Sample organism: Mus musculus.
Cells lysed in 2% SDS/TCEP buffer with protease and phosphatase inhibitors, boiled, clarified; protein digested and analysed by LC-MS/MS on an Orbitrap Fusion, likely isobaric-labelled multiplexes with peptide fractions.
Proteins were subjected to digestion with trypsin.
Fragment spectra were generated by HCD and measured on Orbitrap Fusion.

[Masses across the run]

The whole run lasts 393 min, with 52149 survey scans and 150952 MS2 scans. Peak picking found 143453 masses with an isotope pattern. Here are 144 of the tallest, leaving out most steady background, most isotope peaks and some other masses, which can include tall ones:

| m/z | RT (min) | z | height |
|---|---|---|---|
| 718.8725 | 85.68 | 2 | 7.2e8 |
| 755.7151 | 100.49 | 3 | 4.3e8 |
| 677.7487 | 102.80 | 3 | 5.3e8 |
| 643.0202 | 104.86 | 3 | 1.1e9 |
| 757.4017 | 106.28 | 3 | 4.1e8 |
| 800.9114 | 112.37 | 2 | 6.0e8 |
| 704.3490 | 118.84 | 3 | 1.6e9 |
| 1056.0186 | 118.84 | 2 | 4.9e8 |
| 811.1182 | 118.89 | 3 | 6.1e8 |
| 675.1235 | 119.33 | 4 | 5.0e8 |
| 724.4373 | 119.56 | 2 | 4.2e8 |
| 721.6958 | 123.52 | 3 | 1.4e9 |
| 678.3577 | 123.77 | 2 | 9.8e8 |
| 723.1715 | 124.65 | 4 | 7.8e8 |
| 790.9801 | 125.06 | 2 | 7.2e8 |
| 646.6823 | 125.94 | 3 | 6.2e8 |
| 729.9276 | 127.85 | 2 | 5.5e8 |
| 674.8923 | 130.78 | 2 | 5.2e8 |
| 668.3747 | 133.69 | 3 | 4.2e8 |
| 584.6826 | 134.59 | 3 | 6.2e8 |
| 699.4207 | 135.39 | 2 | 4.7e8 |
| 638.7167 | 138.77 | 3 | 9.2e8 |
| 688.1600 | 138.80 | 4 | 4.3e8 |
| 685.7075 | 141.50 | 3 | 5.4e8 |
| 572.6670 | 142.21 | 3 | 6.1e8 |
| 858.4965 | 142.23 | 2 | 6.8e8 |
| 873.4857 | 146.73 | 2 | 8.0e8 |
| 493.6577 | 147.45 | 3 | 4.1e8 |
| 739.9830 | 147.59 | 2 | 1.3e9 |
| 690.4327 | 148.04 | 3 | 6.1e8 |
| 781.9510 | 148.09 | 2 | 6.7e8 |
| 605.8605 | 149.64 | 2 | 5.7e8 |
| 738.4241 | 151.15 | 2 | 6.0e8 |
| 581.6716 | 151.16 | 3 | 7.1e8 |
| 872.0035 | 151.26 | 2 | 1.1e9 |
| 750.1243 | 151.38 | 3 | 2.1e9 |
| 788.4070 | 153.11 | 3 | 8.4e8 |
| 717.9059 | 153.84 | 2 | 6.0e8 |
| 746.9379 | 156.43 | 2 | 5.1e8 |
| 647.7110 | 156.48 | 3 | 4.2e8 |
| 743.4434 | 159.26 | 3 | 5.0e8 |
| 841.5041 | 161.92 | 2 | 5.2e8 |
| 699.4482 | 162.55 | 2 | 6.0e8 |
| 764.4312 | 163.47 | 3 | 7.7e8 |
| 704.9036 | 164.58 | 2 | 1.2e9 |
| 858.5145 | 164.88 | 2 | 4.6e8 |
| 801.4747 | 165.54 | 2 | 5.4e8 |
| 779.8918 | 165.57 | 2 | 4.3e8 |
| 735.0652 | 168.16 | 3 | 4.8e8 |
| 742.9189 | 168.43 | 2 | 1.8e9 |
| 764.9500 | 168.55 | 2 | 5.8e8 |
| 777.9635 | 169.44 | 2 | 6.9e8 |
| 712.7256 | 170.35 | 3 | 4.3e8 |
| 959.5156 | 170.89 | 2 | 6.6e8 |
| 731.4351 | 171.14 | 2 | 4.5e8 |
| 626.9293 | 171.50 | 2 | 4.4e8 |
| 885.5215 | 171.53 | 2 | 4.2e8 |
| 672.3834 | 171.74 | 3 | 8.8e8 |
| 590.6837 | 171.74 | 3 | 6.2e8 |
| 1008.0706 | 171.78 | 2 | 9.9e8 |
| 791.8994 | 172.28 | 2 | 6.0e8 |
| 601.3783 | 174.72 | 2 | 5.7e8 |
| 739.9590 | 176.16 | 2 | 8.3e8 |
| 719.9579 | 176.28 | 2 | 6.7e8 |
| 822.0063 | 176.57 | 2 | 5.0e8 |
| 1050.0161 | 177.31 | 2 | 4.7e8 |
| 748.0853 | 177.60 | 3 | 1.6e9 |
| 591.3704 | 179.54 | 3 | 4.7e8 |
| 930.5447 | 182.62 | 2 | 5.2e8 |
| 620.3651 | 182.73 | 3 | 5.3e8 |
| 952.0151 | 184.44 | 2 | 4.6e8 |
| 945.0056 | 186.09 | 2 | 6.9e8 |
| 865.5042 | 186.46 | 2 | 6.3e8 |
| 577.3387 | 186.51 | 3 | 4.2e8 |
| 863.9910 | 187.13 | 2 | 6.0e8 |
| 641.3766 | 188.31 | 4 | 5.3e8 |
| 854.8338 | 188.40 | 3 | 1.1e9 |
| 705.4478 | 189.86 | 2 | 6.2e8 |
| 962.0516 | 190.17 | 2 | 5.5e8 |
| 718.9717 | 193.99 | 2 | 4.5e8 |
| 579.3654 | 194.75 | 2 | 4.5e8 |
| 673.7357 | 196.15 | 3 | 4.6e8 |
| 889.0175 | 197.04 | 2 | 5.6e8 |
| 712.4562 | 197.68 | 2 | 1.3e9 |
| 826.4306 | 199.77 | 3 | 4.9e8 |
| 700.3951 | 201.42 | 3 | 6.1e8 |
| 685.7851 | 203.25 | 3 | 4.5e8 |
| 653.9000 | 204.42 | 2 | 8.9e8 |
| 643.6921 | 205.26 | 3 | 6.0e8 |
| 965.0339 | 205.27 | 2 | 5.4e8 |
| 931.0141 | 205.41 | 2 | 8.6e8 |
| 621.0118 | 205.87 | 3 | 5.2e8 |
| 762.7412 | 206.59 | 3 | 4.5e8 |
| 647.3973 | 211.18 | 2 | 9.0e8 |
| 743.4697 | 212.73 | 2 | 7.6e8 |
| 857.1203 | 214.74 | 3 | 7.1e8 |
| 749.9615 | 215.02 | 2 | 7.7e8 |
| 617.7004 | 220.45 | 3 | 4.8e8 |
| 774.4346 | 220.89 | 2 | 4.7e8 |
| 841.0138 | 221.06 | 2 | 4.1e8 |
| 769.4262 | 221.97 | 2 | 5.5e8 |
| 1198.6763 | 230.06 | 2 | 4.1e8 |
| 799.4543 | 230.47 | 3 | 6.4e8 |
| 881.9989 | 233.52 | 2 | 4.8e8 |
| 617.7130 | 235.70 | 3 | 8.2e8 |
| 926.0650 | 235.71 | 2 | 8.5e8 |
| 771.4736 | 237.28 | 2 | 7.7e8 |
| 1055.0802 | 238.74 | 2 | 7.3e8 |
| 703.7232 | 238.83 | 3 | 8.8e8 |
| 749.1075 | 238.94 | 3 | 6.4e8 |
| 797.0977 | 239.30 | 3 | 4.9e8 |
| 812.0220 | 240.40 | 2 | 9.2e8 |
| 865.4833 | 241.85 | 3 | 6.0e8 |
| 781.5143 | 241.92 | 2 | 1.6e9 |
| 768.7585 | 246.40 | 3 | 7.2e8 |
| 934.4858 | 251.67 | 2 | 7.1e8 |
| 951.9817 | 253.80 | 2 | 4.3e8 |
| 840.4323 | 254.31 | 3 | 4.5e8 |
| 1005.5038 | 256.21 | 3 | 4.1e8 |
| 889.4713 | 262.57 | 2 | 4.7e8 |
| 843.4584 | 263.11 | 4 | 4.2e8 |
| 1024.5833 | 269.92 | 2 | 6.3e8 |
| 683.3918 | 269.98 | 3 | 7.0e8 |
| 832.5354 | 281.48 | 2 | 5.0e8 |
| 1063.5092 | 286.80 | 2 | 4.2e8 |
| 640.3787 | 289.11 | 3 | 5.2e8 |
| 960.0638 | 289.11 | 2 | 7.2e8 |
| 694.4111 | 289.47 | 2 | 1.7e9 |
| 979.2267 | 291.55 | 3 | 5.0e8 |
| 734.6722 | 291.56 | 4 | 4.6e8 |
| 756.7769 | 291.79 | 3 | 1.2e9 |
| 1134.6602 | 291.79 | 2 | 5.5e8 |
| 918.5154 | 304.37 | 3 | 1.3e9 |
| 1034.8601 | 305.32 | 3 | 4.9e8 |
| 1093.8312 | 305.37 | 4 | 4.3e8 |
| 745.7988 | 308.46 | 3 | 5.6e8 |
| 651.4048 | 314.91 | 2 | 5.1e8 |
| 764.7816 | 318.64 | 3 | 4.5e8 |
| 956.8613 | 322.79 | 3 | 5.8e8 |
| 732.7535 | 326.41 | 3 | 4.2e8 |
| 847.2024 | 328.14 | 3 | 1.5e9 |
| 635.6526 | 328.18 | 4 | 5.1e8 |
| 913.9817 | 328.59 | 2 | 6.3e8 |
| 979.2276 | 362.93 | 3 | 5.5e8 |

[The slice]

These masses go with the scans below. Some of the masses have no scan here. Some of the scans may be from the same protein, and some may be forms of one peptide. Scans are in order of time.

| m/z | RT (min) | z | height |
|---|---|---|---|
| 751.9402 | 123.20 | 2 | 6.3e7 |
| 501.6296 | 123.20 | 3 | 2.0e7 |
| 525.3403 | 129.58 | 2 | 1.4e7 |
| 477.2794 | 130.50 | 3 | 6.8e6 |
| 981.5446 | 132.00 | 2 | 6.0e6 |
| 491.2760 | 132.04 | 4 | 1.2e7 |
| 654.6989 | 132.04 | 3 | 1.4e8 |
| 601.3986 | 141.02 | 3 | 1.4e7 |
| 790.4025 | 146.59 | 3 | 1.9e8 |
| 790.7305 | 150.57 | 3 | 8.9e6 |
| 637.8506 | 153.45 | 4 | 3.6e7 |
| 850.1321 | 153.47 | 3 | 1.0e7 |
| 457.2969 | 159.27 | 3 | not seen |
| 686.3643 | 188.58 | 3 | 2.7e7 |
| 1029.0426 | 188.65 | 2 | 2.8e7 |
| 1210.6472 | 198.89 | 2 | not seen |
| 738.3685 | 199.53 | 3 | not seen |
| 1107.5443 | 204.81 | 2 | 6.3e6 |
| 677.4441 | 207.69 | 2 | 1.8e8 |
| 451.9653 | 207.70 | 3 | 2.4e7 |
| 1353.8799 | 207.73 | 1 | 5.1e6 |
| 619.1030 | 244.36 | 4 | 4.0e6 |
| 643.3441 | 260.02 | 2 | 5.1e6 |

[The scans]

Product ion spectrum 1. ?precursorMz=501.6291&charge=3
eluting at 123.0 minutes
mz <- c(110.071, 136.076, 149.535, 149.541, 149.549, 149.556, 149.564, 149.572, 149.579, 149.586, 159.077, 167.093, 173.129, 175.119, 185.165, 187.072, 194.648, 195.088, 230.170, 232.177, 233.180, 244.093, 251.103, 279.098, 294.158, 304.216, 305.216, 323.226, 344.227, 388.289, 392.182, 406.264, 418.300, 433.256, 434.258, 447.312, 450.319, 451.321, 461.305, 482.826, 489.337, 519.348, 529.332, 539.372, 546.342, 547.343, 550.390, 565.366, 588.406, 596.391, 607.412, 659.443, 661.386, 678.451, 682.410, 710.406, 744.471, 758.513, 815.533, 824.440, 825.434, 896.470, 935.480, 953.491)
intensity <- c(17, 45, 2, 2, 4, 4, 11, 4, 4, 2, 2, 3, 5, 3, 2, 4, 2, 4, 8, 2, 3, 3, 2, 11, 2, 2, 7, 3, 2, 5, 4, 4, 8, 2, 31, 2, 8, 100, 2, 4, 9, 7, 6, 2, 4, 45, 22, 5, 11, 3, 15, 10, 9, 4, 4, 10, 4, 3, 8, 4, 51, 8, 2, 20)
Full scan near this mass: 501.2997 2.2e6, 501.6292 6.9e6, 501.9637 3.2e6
Peak labels: y1 +K(tmtpro) (451.321) | y2 +V (550.390) | y3 +G (607.412) | y4 +A (678.451) | b1 +(tmtpro)-E (434.258) | b2 +L (547.343) | b3 +Y (710.406) | b4 +D (825.434) | b5 +A (896.470) | b6 +G (953.491) | b2-H2O (529.332) | b6-H2O (935.480) | a1 (406.264) | a2 (519.348) | a3 (682.410) | int. DA-CO (159.077) | int. DA (187.072) | int. DAG (244.093) | int. YD-CO (251.103) | int. YD (279.098) | int. LYD (392.182) | Imm-Y (136.076) | intact tag (305.216)
What it could be:
- (tmtpro)-ELYDAGVK(tmtpro) - high, 99%
Source protein: Annexin A2 (Anxa2, P07356)

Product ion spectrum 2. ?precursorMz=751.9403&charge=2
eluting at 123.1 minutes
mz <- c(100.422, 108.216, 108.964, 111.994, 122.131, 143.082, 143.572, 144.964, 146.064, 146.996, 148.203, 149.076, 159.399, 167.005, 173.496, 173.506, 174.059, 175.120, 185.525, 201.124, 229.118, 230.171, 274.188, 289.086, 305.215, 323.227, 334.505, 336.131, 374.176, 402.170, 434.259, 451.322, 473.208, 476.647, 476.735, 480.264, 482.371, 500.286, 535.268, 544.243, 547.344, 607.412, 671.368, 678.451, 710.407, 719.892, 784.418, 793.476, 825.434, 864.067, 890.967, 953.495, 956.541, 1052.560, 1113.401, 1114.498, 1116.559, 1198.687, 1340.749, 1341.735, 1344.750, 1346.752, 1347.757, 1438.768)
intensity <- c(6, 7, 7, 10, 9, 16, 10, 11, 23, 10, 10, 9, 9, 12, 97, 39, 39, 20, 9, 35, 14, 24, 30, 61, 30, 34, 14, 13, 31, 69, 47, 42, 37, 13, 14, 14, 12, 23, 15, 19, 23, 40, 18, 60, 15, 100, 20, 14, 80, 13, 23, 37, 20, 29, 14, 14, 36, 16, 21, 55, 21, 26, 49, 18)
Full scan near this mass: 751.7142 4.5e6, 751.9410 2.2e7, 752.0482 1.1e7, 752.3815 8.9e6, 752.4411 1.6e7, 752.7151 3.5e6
The same neutral mass as scan 1, at another charge and at about the same time. Recurring here: scan 1's b1, b2, b3, b4, b6, y1, y3 and y4.
Peak labels: y1 +K(tmtpro) (451.322) | y3 +GV (607.412) | y4 +A (678.451) | y5 +D (793.476) | y6 +Y (956.541) | b1 +(tmtpro)-E (434.259) | b2 +L (547.344) | b3 +Y (710.407) | b4 +D (825.434) | b6 +AG (953.495) | b7 +V (1052.560) | intact tag (305.215)
What it could be:
- (tmtpro)-ELYDAGVK(tmtpro) - high, 99%
Source protein: Annexin A2 (Anxa2, P07356)

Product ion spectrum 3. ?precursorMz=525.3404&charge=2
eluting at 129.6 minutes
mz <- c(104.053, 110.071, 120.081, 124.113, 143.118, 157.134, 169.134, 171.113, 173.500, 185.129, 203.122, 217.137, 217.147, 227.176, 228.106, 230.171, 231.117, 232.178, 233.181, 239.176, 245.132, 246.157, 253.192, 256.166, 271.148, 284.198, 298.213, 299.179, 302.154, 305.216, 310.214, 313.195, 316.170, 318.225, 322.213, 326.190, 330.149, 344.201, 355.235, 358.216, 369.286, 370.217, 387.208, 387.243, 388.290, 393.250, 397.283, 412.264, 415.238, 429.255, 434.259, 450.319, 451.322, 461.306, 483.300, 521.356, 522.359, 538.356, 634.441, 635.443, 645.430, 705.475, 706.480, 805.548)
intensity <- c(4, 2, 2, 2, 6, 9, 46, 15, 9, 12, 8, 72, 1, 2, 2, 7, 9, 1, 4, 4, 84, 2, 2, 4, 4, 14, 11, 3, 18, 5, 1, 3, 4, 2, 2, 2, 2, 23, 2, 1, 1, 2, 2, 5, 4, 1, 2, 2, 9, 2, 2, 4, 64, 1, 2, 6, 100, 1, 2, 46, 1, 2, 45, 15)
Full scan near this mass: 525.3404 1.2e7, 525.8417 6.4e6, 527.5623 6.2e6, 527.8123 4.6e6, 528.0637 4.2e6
Peak labels: y1 +K(tmtpro) (451.322) | y2 +A (522.359) | y3 +L (635.443) | y4 +A (706.480) | y5 +V (805.548) | b2 +LM (245.132) | b3 +V (344.201) | b4 +A (415.238) | b3-H2O (326.190) | a2 (217.137) | a4 (387.243) | int. VA-CO (143.118) | int. AL-CO (157.134) | int. VA (171.113) | int. AL (185.129) | int. MV-CO (203.122) | int. MV (231.117) | int. ALA (256.166) | int. VAL (284.198) | int. MVA (302.154) | int. VALA (355.235) | Imm-M (104.053) | intact tag (305.216)
What it could be:
- LMVALAK(tmtpro) - fairly high, 95%
Source protein: Annexin A2 (Anxa2, P07356)

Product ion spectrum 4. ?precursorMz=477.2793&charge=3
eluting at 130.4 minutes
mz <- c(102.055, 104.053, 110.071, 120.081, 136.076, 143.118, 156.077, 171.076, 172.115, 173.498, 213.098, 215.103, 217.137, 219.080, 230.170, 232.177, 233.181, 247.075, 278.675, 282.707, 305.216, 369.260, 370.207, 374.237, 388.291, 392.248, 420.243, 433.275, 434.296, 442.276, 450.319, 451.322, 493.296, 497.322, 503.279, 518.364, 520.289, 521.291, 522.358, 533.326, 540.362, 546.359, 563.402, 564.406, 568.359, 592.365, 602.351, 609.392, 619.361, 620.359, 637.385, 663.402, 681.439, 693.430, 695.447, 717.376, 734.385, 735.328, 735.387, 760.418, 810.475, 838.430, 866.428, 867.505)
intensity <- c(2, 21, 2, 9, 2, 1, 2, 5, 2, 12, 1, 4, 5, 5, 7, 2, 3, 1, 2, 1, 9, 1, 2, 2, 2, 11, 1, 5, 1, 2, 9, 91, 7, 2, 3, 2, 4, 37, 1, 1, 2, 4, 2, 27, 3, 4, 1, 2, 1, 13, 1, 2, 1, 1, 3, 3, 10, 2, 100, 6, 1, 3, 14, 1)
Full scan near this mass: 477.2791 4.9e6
Peak labels: y1 +K(tmtpro) (451.322) | y2 +L (564.406) | y2++ (282.707) | y3 +M (695.447) | y4 +D (810.475) | b1 +(tmtpro)-S (392.248) | b2 +E (521.291) | b3 +V (620.359) | b4 +D (735.387) | b5 +M (866.428) | y1-NH3 (434.296) | b2-H2O (503.279) | b3-H2O (602.351) | b4-H2O (717.376) | a2 (493.296) | a3 (592.365) | a5 (838.430) | int. VD (215.103) | int. DM-CO (219.080) | int. DM (247.075) | Imm-E (102.055) | Imm-M (104.053) | intact tag (305.216)
What it could be:
- (tmtpro)-SEVDMLK(tmtpro) - high, 99%
Source protein: Annexin A2 (Anxa2, P07356)

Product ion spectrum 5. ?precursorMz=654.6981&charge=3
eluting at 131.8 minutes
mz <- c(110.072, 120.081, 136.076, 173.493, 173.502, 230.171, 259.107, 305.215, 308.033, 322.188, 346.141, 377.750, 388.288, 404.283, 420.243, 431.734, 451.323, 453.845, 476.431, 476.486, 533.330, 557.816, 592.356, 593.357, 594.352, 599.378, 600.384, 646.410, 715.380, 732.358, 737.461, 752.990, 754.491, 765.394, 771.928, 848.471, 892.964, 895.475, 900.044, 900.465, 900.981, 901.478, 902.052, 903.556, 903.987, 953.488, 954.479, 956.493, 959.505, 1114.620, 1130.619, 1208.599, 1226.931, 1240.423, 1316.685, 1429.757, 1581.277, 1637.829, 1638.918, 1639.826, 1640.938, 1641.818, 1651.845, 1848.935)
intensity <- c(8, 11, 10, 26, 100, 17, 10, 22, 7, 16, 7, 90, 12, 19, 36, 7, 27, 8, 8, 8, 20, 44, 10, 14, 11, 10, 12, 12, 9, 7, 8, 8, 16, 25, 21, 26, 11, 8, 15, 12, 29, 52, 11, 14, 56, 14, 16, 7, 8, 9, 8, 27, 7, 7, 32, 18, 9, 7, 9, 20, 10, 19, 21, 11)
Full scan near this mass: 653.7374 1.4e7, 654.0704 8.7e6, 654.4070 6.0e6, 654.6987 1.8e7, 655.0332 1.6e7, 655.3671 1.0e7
Peak labels: y1 +K(tmtpro) (451.323) | y3 +FR (754.491) | y3++ (377.750) | y7 (1114.620) | y7++ (557.816) | y9 +SD (1316.685) | y10 +I (1429.757) | y10++ (715.380) | y11++ +I (771.928) | b1 +(tmtpro)-D (420.243) | b2 +I (533.330) | b3 +I (646.410) | b5 +SD (848.471) | b9 (1208.599) | y3-NH3 (737.461) | Imm-F (120.081) | intact tag (305.215)
What it could be:
- (tmtpro)-DIISDTSGDFRK(tmtpro) - high, 99%
Source protein: Annexin A2 (Anxa2, P07356)

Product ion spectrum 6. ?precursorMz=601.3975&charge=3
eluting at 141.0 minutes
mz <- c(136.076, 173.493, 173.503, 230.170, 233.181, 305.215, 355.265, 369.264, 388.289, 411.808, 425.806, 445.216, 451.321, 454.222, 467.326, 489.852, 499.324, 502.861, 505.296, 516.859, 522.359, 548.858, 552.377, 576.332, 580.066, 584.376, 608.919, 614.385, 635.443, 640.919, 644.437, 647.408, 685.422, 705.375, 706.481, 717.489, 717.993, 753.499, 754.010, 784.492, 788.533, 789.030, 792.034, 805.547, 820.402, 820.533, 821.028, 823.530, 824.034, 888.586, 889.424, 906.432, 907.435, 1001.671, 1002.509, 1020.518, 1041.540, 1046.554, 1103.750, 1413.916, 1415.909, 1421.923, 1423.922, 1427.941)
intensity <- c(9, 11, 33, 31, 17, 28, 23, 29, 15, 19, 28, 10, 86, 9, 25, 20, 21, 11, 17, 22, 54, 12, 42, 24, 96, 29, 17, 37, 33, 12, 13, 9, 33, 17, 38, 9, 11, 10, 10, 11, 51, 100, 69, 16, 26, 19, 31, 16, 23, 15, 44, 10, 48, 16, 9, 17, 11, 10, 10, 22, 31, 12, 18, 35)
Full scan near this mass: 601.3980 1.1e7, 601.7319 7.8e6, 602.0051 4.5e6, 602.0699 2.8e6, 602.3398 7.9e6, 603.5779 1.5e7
Relative to scan 3, the neutral mass is about 752.50 Da heavier. Recurring here: that scan's y1, y2, y3, y4 and y5.
Peak labels: y1 +K(tmtpro) (451.321) | y2 +A (522.359) | y3 +L (635.443) | y4 +A (706.481) | y5 +V (805.547) | b1++ +(tmtpro)-K(tmtpro) (369.264) | b2++ +L (425.806) | b3++ +M(ox) (499.324) | b4++ +V (548.858) | b5++ +A (584.376) | b6++ +L (640.919) | y6-CH4SO (888.586) | y7-CH4SO (1001.671) | b5-CH4SO (1103.750) | prec-CH4SO+++ (580.066) | intact tag (305.215)
What it could be:
- (tmtpro)-K(tmtpro)LM(ox)VALAK(tmtpro) - high, 99%
Source protein: Annexin A2 (Anxa2, P07356)

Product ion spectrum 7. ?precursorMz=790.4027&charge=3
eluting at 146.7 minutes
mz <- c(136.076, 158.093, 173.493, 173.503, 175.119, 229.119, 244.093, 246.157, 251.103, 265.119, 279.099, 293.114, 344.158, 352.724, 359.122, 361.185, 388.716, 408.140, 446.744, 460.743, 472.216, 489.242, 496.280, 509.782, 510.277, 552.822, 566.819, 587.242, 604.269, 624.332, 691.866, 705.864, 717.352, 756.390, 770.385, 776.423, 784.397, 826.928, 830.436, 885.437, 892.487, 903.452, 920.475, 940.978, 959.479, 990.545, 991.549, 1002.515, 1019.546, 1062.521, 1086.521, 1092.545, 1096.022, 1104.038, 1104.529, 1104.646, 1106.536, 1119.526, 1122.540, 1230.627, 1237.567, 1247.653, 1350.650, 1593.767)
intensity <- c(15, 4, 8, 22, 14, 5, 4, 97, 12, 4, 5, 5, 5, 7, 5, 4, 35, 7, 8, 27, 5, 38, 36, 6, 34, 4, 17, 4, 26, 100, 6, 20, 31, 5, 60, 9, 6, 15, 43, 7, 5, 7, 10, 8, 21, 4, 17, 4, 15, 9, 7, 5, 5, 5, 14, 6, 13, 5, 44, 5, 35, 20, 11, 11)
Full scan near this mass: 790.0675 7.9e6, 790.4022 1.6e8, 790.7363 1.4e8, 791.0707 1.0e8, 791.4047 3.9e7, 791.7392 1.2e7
Peak labels: y1 +R (175.119) | y2 +A (246.157) | y3 +D (361.185) | y4 +Q (489.242) | y5 +D (604.269) | y6 +I (717.352) | y7 +L (830.436) | y8 +E (959.479) | y9 +Y (1122.540) | y10 +D (1237.567) | y11 +I (1350.650) | y14 +GSV (1593.767) | b4 (776.423) | b4++ (388.716) | b6 +GS (920.475) | b6++ (460.743) | b7 +V (1019.546) | b7++ (510.277) | b8++ +I (566.819) | b9 +D (1247.653) | b9++ (624.332) | b10++ +Y (705.864) | b11++ +E (770.385) | b12++ +L (826.928) | b14++ +ID (940.978) | b16++ +QD (1062.521) | y1-NH3 (158.093) | y3-NH3 (344.158) | y4-NH3 (472.216) | y5-NH3 (587.242) | y9-H2O (1104.529) | b6-NH3 (903.452) | b7-NH3 (1002.515) | b9-NH3 (1230.627) | a6 (892.487) | a7 (991.549) | prec-H2O+++ (784.397) | int. ID (229.119) | int. DQ (244.093) | int. DY-CO (251.103) | int. YE-CO (265.119) | int. DY (279.099) | int. YE (293.114) | int. DQD (359.122) | int. DYE (408.140) | Imm-Y (136.076)
What it could be:
- (tmtpro)-RAEDGSVIDYELIDQDAR - high, 99%
Source protein: Annexin A2 (Anxa2, P07356)

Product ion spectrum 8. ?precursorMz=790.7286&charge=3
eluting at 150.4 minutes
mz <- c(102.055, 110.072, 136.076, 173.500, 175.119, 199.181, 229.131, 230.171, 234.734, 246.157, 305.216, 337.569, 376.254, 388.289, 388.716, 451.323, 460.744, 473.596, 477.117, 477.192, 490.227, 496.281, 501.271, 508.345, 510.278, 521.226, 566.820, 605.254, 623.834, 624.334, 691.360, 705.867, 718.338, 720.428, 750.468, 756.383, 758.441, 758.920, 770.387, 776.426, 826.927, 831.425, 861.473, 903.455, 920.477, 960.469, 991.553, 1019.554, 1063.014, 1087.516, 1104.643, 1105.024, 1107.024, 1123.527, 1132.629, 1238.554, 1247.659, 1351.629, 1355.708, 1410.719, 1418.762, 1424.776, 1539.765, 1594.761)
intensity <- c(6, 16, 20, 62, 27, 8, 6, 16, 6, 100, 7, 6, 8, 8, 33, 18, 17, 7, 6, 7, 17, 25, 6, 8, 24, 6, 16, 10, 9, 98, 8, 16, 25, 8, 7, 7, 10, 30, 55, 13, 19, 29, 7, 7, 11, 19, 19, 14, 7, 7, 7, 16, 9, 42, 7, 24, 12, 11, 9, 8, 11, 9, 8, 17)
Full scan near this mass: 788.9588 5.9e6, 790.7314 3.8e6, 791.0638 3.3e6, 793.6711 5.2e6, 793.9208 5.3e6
Against scan 7, this peptide measures about 0.98 Da heavier. The peaks in common include that scan's b8++, b9, b9++, b10++, b11++, b12++, y1 and y2. Shifted by that mass, divided by the ion's charge: scan 7's b16++ to 1063.014, y4 to 490.227, y5 to 605.254, y6 to 718.338, y7 to 831.425.
Peak labels: y1 +R (175.119) | y2 +A (246.157) | y4 +Q(deam)D (490.227) | y5 +D (605.254) | y6 +I (718.338) | y7 +L (831.425) | y8 +E (960.469) | y9 +Y (1123.527) | y10 +D (1238.554) | y11 +I (1351.629) | y14 +GSV (1594.761) | b4 (776.426) | b4++ (388.716) | b6 +GS (920.477) | b6++ (460.744) | b7 +V (1019.554) | b7++ (510.278) | b8 +I (1132.629) | b8++ (566.820) | b9 +D (1247.659) | b9++ (624.334) | b10 +Y (1410.719) | b10++ (705.867) | b11 +E (1539.765) | b11++ (770.387) | b12++ +L (826.927) | b16++ (1063.014) | y2-NH3 (229.131) | b6-NH3 (903.455) | b7-H2O++ (501.271) | a7 (991.553) | a8 (1104.643) | int. IDYE (521.226) | Imm-E (102.055) | Imm-Y (136.076) | intact tag (305.216)
What it could be:
- (tmtpro)-RAEDGSVIDYELIDQ(deam)DAR - high, 98%
Source protein: Annexin A2 (Anxa2, P07356)

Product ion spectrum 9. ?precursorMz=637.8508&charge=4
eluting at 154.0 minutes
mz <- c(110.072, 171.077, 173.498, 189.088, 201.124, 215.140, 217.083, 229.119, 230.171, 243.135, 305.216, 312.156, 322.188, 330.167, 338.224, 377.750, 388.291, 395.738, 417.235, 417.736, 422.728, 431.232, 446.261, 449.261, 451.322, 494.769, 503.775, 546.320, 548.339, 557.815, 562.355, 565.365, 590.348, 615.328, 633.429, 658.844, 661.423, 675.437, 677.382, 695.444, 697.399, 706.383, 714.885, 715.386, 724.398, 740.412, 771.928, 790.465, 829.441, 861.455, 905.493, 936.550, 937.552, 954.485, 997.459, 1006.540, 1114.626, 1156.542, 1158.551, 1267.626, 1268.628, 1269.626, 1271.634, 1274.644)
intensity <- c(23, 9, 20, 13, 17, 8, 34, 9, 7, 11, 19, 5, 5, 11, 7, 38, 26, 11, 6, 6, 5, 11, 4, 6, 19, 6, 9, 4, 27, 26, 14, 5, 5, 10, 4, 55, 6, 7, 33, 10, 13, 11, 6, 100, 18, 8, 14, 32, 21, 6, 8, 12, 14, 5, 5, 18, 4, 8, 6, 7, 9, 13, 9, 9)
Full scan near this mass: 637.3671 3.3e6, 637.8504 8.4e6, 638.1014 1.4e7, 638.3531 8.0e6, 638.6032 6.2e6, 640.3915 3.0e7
Relative to scan 5, this peptide measures about 586.30 Da heavier. The peaks in common include scan 5's y1, y3++, y7, y7++, y10++ and y11++. Shifted by that mass: scan 5's b1 to 1006.540 (b6 here).
Peak labels: y1 +K(tmtpro) (451.322) | y3++ +FR (377.750) | y7 (1114.626) | y7++ (557.815) | y8++ +D (615.328) | y9++ +S (658.844) | y10++ +I (715.386) | y11++ +I (771.928) | y12++ +D (829.441) | y13+++ +K(tmtpro) (697.399) | y14+++ +E (740.412) | b2 +TD (217.083) | b3 +L (330.167) | b5++ +EK(tmtpro) (446.261) | b6 +D (1006.540) | b6++ (503.775) | y10-H2O++ (706.383) | b3-H2O (312.156) | b6-H2O++ (494.769) | a2 (189.088) | int. IS (201.124) | int. LE-CO (215.140) | int. DL (229.119) | int. LE (243.135) | int. K(tmtpro)D (548.339) | int. EK(tmtpro) (562.355) | int. K(tmtpro)DI (661.423) | int. LEK(tmtpro) (675.437) | int. EK(tmtpro)D (677.382) | int. DLEK(tmtpro) (790.465) | intact tag (305.216)
What it could be:
- TDLEK(tmtpro)DIISDTSGDFRK(tmtpro) - high, 99%
Source protein: Annexin A2 (Anxa2, P07356)

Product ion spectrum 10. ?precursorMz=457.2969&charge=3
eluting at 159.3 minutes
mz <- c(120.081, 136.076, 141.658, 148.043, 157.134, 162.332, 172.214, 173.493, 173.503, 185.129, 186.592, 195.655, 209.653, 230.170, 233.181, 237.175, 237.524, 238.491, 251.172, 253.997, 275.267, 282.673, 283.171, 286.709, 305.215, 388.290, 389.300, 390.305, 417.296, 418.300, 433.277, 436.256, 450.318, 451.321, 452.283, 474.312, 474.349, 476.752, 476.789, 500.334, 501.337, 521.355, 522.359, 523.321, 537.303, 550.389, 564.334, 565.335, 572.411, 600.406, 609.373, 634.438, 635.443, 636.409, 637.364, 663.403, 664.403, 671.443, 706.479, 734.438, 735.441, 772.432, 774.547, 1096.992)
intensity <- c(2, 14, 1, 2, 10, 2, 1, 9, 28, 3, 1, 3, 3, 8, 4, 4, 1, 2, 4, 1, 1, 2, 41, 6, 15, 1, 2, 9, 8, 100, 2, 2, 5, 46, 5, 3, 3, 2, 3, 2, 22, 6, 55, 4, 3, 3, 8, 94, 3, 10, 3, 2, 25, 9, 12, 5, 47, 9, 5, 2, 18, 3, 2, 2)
Compared with scan 3, this peptide measures about 320.20 Da heavier. Shared peaks include scan 3's y1, y2, y3 and y4. Shifted by that mass: scan 3's b2 to 565.335, b3 to 664.403, b4 to 735.441.
Peak labels: y1 +K(tmtpro) (451.321) | y2 +A (522.359) | y3 +L (635.443) | y4 +A (706.479) | b1 +(tmtpro)-L (418.300) | b2 +M(ox) (565.335) | b3 +V (664.403) | b4 +A (735.441) | b2-CH4SO (501.337) | b3-CH4SO (600.406) | b4-CH4SO (671.443) | a1 (390.305) | a3 (636.409) | int. AL-CO (157.134) | int. AL (185.129) | intact tag (305.215)
What it could be:
- (tmtpro)-LM(ox)VALAK(tmtpro) - high, 99%
Source protein: Annexin A2 (Anxa2, P07356)

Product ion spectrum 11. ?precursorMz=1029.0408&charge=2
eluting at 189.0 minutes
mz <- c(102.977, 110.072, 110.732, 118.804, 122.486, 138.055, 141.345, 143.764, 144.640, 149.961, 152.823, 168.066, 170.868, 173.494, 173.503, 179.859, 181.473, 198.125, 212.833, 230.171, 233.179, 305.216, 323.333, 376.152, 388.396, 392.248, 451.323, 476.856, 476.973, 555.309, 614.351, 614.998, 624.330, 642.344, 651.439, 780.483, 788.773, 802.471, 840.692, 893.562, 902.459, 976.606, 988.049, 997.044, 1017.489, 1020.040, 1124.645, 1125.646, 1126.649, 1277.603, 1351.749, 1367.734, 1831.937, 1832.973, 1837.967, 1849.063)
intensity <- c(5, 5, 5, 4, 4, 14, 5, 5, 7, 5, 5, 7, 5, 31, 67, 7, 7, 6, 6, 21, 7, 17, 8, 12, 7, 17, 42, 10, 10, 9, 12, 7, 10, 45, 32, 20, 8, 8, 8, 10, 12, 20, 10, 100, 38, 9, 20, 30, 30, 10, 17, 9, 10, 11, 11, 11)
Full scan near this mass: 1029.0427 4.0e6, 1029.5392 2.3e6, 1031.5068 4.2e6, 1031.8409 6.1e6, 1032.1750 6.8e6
Peak labels: y1 +K(tmtpro) (451.323) | y3 +SI (651.439) | y4 +E (780.483) | y5 +L (893.562) | b1 +(tmtpro)-S (392.248) | b2 +Y (555.309) | b3 +S (642.344) | b5 +PY (902.459) | b6 +D (1017.489) | b8 +M(ox)L (1277.603) | y6-CH4SO (976.606) | y9-CH4SO (1351.749) | b3-H2O (624.330) | a3 (614.351) | prec-CH4SO++ (997.044) | prec-H2O++ (1020.040) | int. PYD (376.152) | intact tag (305.216)
What it could be:
- (tmtpro)-SYSPYDM(ox)LESIK(tmtpro) - high, 99%
Source protein: Annexin A2 (Anxa2, P07356)

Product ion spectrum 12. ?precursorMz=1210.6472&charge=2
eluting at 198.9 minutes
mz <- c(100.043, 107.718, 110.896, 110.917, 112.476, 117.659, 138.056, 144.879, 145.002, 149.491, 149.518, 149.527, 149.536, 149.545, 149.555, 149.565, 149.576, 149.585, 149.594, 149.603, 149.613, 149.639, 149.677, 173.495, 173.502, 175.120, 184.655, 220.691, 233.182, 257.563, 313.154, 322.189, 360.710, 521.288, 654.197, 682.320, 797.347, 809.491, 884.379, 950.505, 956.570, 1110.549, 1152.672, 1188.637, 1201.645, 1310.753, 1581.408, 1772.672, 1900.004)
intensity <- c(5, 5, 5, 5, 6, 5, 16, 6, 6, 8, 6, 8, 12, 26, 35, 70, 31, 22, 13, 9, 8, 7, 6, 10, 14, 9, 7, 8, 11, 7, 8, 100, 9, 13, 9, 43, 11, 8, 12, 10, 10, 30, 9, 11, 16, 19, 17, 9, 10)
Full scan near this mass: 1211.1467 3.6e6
Peak labels: y1 +R (175.120) | y2 +F (322.189) | y6 (682.320) | y7 +D (797.347) | y8 +S (884.379) | y10 +II (1110.549) | y14 (1900.004) | y14++ (950.505) | b2 +(tmtpro)-TD (521.288) | b6 (1310.753) | prec-H2O++ (1201.645)
What it could be:
- (tmtpro)-TDLEK(tmtpro)DIISDTSGDFR - fairly high, 90%
Source protein: Annexin A2 (Anxa2, P07356)

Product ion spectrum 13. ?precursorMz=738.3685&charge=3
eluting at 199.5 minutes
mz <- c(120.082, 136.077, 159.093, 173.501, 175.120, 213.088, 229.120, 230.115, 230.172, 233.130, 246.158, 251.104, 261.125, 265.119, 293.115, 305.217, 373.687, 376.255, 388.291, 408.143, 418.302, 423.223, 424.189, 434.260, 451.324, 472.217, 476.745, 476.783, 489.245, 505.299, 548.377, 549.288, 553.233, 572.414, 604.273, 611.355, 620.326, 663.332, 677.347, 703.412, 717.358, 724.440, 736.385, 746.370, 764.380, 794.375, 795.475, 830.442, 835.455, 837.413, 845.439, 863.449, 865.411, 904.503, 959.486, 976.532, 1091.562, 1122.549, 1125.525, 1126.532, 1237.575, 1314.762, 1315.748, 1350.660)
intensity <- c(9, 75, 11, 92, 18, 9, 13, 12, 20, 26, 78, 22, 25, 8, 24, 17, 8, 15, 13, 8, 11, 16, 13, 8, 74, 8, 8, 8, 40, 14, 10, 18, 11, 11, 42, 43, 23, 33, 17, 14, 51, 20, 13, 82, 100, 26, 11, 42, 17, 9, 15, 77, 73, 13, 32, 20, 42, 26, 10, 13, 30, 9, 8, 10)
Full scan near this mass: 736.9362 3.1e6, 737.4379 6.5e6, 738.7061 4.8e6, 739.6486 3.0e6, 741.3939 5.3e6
Compared with scan 7, this peptide measures about 156.10 Da lighter. The peaks in common include scan 7's y4, y5, y6, y7, y8, y9, y10 and y11. Shifted by that mass: that scan's b4 to 620.326 (b3 here), b6 to 764.380 (b5 here), b7 to 863.449 (b6 here), b9 to 1091.562 (b8 here).
Peak labels: y1 +R (175.120) | y2 +A (246.158) | y4 +QD (489.245) | y5 +D (604.273) | y6 +I (717.358) | y7 +L (830.442) | y8 +E (959.486) | y9 +Y (1122.549) | y10 +D (1237.575) | y11 +I (1350.660) | b1 +(tmtpro)-A (376.255) | b2 +E (505.299) | b3 +D (620.326) | b4 +G (677.347) | b5 +S (764.380) | b6 +V (863.449) | b7 +I (976.532) | b8 +D (1091.562) | y4-NH3 (472.217) | b5-H2O (746.370) | b6-H2O (845.439) | a5 (736.385) | a6 (835.455) | int. ID (229.120) | int. YE-CO (265.119) | int. YE (293.115) | int. DYE (408.143) | Imm-Y (136.077) | intact tag (305.217)
What it could be:
- (tmtpro)-AEDGSVIDYELIDQDAR - high, 99%
Source protein: Annexin A2 (Anxa2, P07356)

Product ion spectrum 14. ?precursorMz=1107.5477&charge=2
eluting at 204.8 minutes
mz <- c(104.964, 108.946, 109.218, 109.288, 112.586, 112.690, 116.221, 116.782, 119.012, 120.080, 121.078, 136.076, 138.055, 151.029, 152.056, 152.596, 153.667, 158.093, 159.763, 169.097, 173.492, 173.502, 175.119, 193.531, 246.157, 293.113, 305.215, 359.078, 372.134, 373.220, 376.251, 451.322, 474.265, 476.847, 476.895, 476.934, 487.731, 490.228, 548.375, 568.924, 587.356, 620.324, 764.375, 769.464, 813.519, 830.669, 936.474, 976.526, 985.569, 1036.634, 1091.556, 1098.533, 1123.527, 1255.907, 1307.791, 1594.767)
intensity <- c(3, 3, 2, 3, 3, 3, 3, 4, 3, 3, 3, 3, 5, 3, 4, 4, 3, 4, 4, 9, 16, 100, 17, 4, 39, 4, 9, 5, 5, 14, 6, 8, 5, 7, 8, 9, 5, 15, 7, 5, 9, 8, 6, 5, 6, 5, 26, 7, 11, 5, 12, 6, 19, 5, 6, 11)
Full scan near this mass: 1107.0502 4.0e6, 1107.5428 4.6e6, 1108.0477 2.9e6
Compared with scan 13, this peptide measures about 1.00 Da heavier. Recurring here: that scan's b1, b3, b5, b7, b8, y1 and y2. Moved by the same mass: that scan's y9 to 1123.527.
Peak labels: y1 +R (175.119) | y2 +A (246.157) | y4 +Q(deam)D (490.228) | y9 (1123.527) | y14 (1594.767) | b1 +(tmtpro)-A (376.251) | b3 +ED (620.324) | b5 +GS (764.375) | b7 +VI (976.526) | b8 +D (1091.556) | y1-NH3 (158.093) | prec-H2O++ (1098.533) | Imm-Y (136.076) | intact tag (305.215)
What it could be:
- (tmtpro)-AEDGSVIDYELIDQ(deam)DAR - high, 98%
Source protein: Annexin A2 (Anxa2, P07356)

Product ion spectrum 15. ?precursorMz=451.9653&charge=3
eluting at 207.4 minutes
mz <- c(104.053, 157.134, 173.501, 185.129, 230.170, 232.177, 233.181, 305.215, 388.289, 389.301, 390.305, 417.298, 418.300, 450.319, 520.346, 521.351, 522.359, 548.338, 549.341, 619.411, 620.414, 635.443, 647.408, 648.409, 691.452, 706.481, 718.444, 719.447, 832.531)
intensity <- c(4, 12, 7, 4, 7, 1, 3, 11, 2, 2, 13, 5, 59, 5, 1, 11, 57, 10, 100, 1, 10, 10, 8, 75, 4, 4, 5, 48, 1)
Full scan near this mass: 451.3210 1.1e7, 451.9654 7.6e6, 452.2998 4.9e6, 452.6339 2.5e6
Relative to scan 3, this peptide measures about 304.21 Da heavier. The peaks in common include scan 3's y2, y3 and y4. Shifted by that mass: scan 3's b2 to 549.341, b3 to 648.409, b4 to 719.447.
Peak labels: y2 +AK(tmtpro) (522.359) | y3 +L (635.443) | y4 +A (706.481) | b1 +(tmtpro)-L (418.300) | b2 +M (549.341) | b3 +V (648.409) | b4 +A (719.447) | b5 +L (832.531) | a1 (390.305) | a2 (521.351) | a3 (620.414) | a4 (691.452) | int. AL-CO (157.134) | int. AL (185.129) | Imm-M (104.053) | intact tag (305.215)
What it could be:
- (tmtpro)-LMVALAK(tmtpro) - high, 99%
Source protein: Annexin A2 (Anxa2, P07356)

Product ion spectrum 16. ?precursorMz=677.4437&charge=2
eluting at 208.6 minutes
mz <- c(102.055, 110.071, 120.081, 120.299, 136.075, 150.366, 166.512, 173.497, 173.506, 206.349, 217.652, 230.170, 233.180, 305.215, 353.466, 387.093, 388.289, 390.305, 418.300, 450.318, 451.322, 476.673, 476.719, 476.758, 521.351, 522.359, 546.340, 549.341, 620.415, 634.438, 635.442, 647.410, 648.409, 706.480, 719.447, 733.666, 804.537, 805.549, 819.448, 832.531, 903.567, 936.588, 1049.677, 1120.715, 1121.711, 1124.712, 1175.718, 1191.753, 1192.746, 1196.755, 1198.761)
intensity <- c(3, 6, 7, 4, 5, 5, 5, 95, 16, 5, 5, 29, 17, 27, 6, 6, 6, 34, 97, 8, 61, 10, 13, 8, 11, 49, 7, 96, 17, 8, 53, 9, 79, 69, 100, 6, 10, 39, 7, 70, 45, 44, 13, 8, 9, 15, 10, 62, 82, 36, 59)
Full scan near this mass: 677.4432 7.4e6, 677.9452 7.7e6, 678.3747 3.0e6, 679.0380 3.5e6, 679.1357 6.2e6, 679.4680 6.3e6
The same neutral mass as scan 15, in a different charge state. The peaks in common include that scan's b1, b2, b3, b4, b5, y2, y3 and y4.
Peak labels: y1 +K(tmtpro) (451.322) | y2 +A (522.359) | y3 +L (635.442) | y4 +A (706.480) | y5 +V (805.549) | y6 +M (936.588) | b1 +(tmtpro)-L (418.300) | b2 +M (549.341) | b3 +V (648.409) | b4 +A (719.447) | b5 +L (832.531) | b6 +A (903.567) | a1 (390.305) | a2 (521.351) | a3 (620.415) | a5 (804.537) | intact tag (305.215)
What it could be:
- (tmtpro)-LMVALAK(tmtpro) - high, 99%
Source protein: Annexin A2 (Anxa2, P07356)

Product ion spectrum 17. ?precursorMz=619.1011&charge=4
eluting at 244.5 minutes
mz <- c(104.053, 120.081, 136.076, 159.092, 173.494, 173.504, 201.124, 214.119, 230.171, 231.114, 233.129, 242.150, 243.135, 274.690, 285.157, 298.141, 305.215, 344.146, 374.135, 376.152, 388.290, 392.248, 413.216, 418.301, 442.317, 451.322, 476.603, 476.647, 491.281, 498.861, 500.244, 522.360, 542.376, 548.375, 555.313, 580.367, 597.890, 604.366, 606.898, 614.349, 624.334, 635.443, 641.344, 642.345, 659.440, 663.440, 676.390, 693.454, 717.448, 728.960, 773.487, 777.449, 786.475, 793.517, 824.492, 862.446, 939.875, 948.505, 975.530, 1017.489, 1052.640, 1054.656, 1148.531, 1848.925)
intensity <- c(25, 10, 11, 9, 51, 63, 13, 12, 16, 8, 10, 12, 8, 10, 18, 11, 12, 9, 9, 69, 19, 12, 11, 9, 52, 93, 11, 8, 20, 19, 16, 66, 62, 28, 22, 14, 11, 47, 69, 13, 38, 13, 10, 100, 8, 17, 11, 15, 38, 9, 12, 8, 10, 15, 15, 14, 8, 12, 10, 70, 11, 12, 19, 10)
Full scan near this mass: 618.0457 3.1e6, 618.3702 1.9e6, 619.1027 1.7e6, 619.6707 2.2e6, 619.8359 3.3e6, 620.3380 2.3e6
Compared with scan 11, this peptide measures about 416.31 Da heavier. Shared peaks include that scan's b1, b2, b3, b6 and y1.
Peak labels: y1 +K(tmtpro) (451.322) | y2++ +K(tmtpro) (442.317) | y3++ +I (498.861) | y4++ +S (542.376) | y5++ +E (606.898) | y6++ +L (663.440) | y7++ +M (728.960) | y8++ +D (786.475) | b1 +(tmtpro)-S (392.248) | b2 +Y (555.313) | b3 +S (642.345) | b6 +PYD (1017.489) | b7 +M (1148.531) | y5-H2O++ (597.890) | b3-H2O (624.334) | a3 (614.349) | int. SI (201.124) | int. LE (243.135) | int. PYD (376.152) | Imm-M (104.053) | Imm-Y (136.076) | intact tag (305.215)
What it could be:
- (tmtpro)-SYSPYDMLESIK(tmtpro)K(tmtpro) - high, 99%
Source protein: Annexin A2 (Anxa2, P07356)

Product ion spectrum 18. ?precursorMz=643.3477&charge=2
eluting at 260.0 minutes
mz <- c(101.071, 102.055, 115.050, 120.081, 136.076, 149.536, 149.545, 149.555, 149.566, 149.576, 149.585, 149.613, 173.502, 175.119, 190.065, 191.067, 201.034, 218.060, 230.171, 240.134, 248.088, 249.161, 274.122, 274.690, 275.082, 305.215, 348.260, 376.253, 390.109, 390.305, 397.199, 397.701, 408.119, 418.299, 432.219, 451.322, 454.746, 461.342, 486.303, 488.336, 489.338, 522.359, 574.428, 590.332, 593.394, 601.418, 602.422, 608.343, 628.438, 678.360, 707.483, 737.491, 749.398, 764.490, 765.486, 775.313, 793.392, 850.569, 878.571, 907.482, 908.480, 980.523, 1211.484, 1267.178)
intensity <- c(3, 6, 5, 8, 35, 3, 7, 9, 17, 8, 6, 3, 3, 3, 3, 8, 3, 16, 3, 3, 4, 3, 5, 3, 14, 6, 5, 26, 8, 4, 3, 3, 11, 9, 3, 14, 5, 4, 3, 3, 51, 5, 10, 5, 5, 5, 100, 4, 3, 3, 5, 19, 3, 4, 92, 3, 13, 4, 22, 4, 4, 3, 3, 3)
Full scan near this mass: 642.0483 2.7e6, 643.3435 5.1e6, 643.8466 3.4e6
Peak labels: y2 +GD (191.067) | y3 +G (248.088) | y4 +C(cam) (408.119) | b1 +(tmtpro)-A (376.253) | b2 +L (489.338) | b3 +L (602.422) | b4 +Y (765.486) | b5 +L (878.571) | y4-H2O (390.109) | a1 (348.260) | a2 (461.342) | a3 (574.428) | a4 (737.491) | a5 (850.569) | int. GG (115.050) | int. C(cam)G-CO (190.065) | int. C(cam)G (218.060) | int. LC(cam) (274.122) | int. C(cam)GG (275.082) | Imm-Y (136.076) | intact tag (305.215)
What it could be:
- (tmtpro)-ALLYLC(cam)GGD - fairly high, 90%
Source protein: Annexin A2 (Anxa2, P07356)

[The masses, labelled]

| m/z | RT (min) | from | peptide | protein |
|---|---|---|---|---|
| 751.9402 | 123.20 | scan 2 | (tmtpro)-ELYDAGVK(tmtpro) | Anxa2 |
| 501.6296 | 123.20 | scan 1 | (tmtpro)-ELYDAGVK(tmtpro) | Anxa2 |
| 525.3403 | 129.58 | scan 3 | LMVALAK(tmtpro) | Anxa2 |
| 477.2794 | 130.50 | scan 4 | (tmtpro)-SEVDMLK(tmtpro) | Anxa2 |
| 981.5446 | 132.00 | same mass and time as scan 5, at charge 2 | (tmtpro)-DIISDTSGDFRK(tmtpro) | Anxa2 |
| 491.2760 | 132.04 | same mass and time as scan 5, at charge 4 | (tmtpro)-DIISDTSGDFRK(tmtpro) | Anxa2 |
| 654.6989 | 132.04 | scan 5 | (tmtpro)-DIISDTSGDFRK(tmtpro) | Anxa2 |
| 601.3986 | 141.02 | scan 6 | (tmtpro)-K(tmtpro)LM(ox)VALAK(tmtpro) | Anxa2 |
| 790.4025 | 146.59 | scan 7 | (tmtpro)-RAEDGSVIDYELIDQDAR | Anxa2 |
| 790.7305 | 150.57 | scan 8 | (tmtpro)-RAEDGSVIDYELIDQ(deam)DAR | Anxa2 |
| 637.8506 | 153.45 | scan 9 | TDLEK(tmtpro)DIISDTSGDFRK(tmtpro) | Anxa2 |
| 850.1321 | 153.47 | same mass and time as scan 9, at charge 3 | TDLEK(tmtpro)DIISDTSGDFRK(tmtpro) | Anxa2 |
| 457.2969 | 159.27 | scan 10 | (tmtpro)-LM(ox)VALAK(tmtpro) | Anxa2 |
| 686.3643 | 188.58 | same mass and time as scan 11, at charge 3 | (tmtpro)-SYSPYDM(ox)LESIK(tmtpro) | Anxa2 |
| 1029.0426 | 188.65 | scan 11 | (tmtpro)-SYSPYDM(ox)LESIK(tmtpro) | Anxa2 |
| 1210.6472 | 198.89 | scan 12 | (tmtpro)-TDLEK(tmtpro)DIISDTSGDFR | Anxa2 |
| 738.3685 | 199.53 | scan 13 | (tmtpro)-AEDGSVIDYELIDQDAR | Anxa2 |
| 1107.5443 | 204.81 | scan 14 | (tmtpro)-AEDGSVIDYELIDQ(deam)DAR | Anxa2 |
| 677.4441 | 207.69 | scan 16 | (tmtpro)-LMVALAK(tmtpro) | Anxa2 |
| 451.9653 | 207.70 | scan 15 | (tmtpro)-LMVALAK(tmtpro) | Anxa2 |
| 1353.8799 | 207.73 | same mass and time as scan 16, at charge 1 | (tmtpro)-LMVALAK(tmtpro) | Anxa2 |
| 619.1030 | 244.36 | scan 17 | (tmtpro)-SYSPYDMLESIK(tmtpro)K(tmtpro) | Anxa2 |
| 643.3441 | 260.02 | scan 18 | (tmtpro)-ALLYLC(cam)GGD | Anxa2 |

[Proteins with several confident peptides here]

- Scans 1, 2, 3, 4, 5, 6, 7, 8, 9, 10, 11, 12, 13, 14, 15, 16, 17 and 18: 12 peptides of Annexin A2 (Anxa2, P07356). These scans cover residues 153-176, 179-204, 234-246, 296-302 and 330-338 of its 339 residues.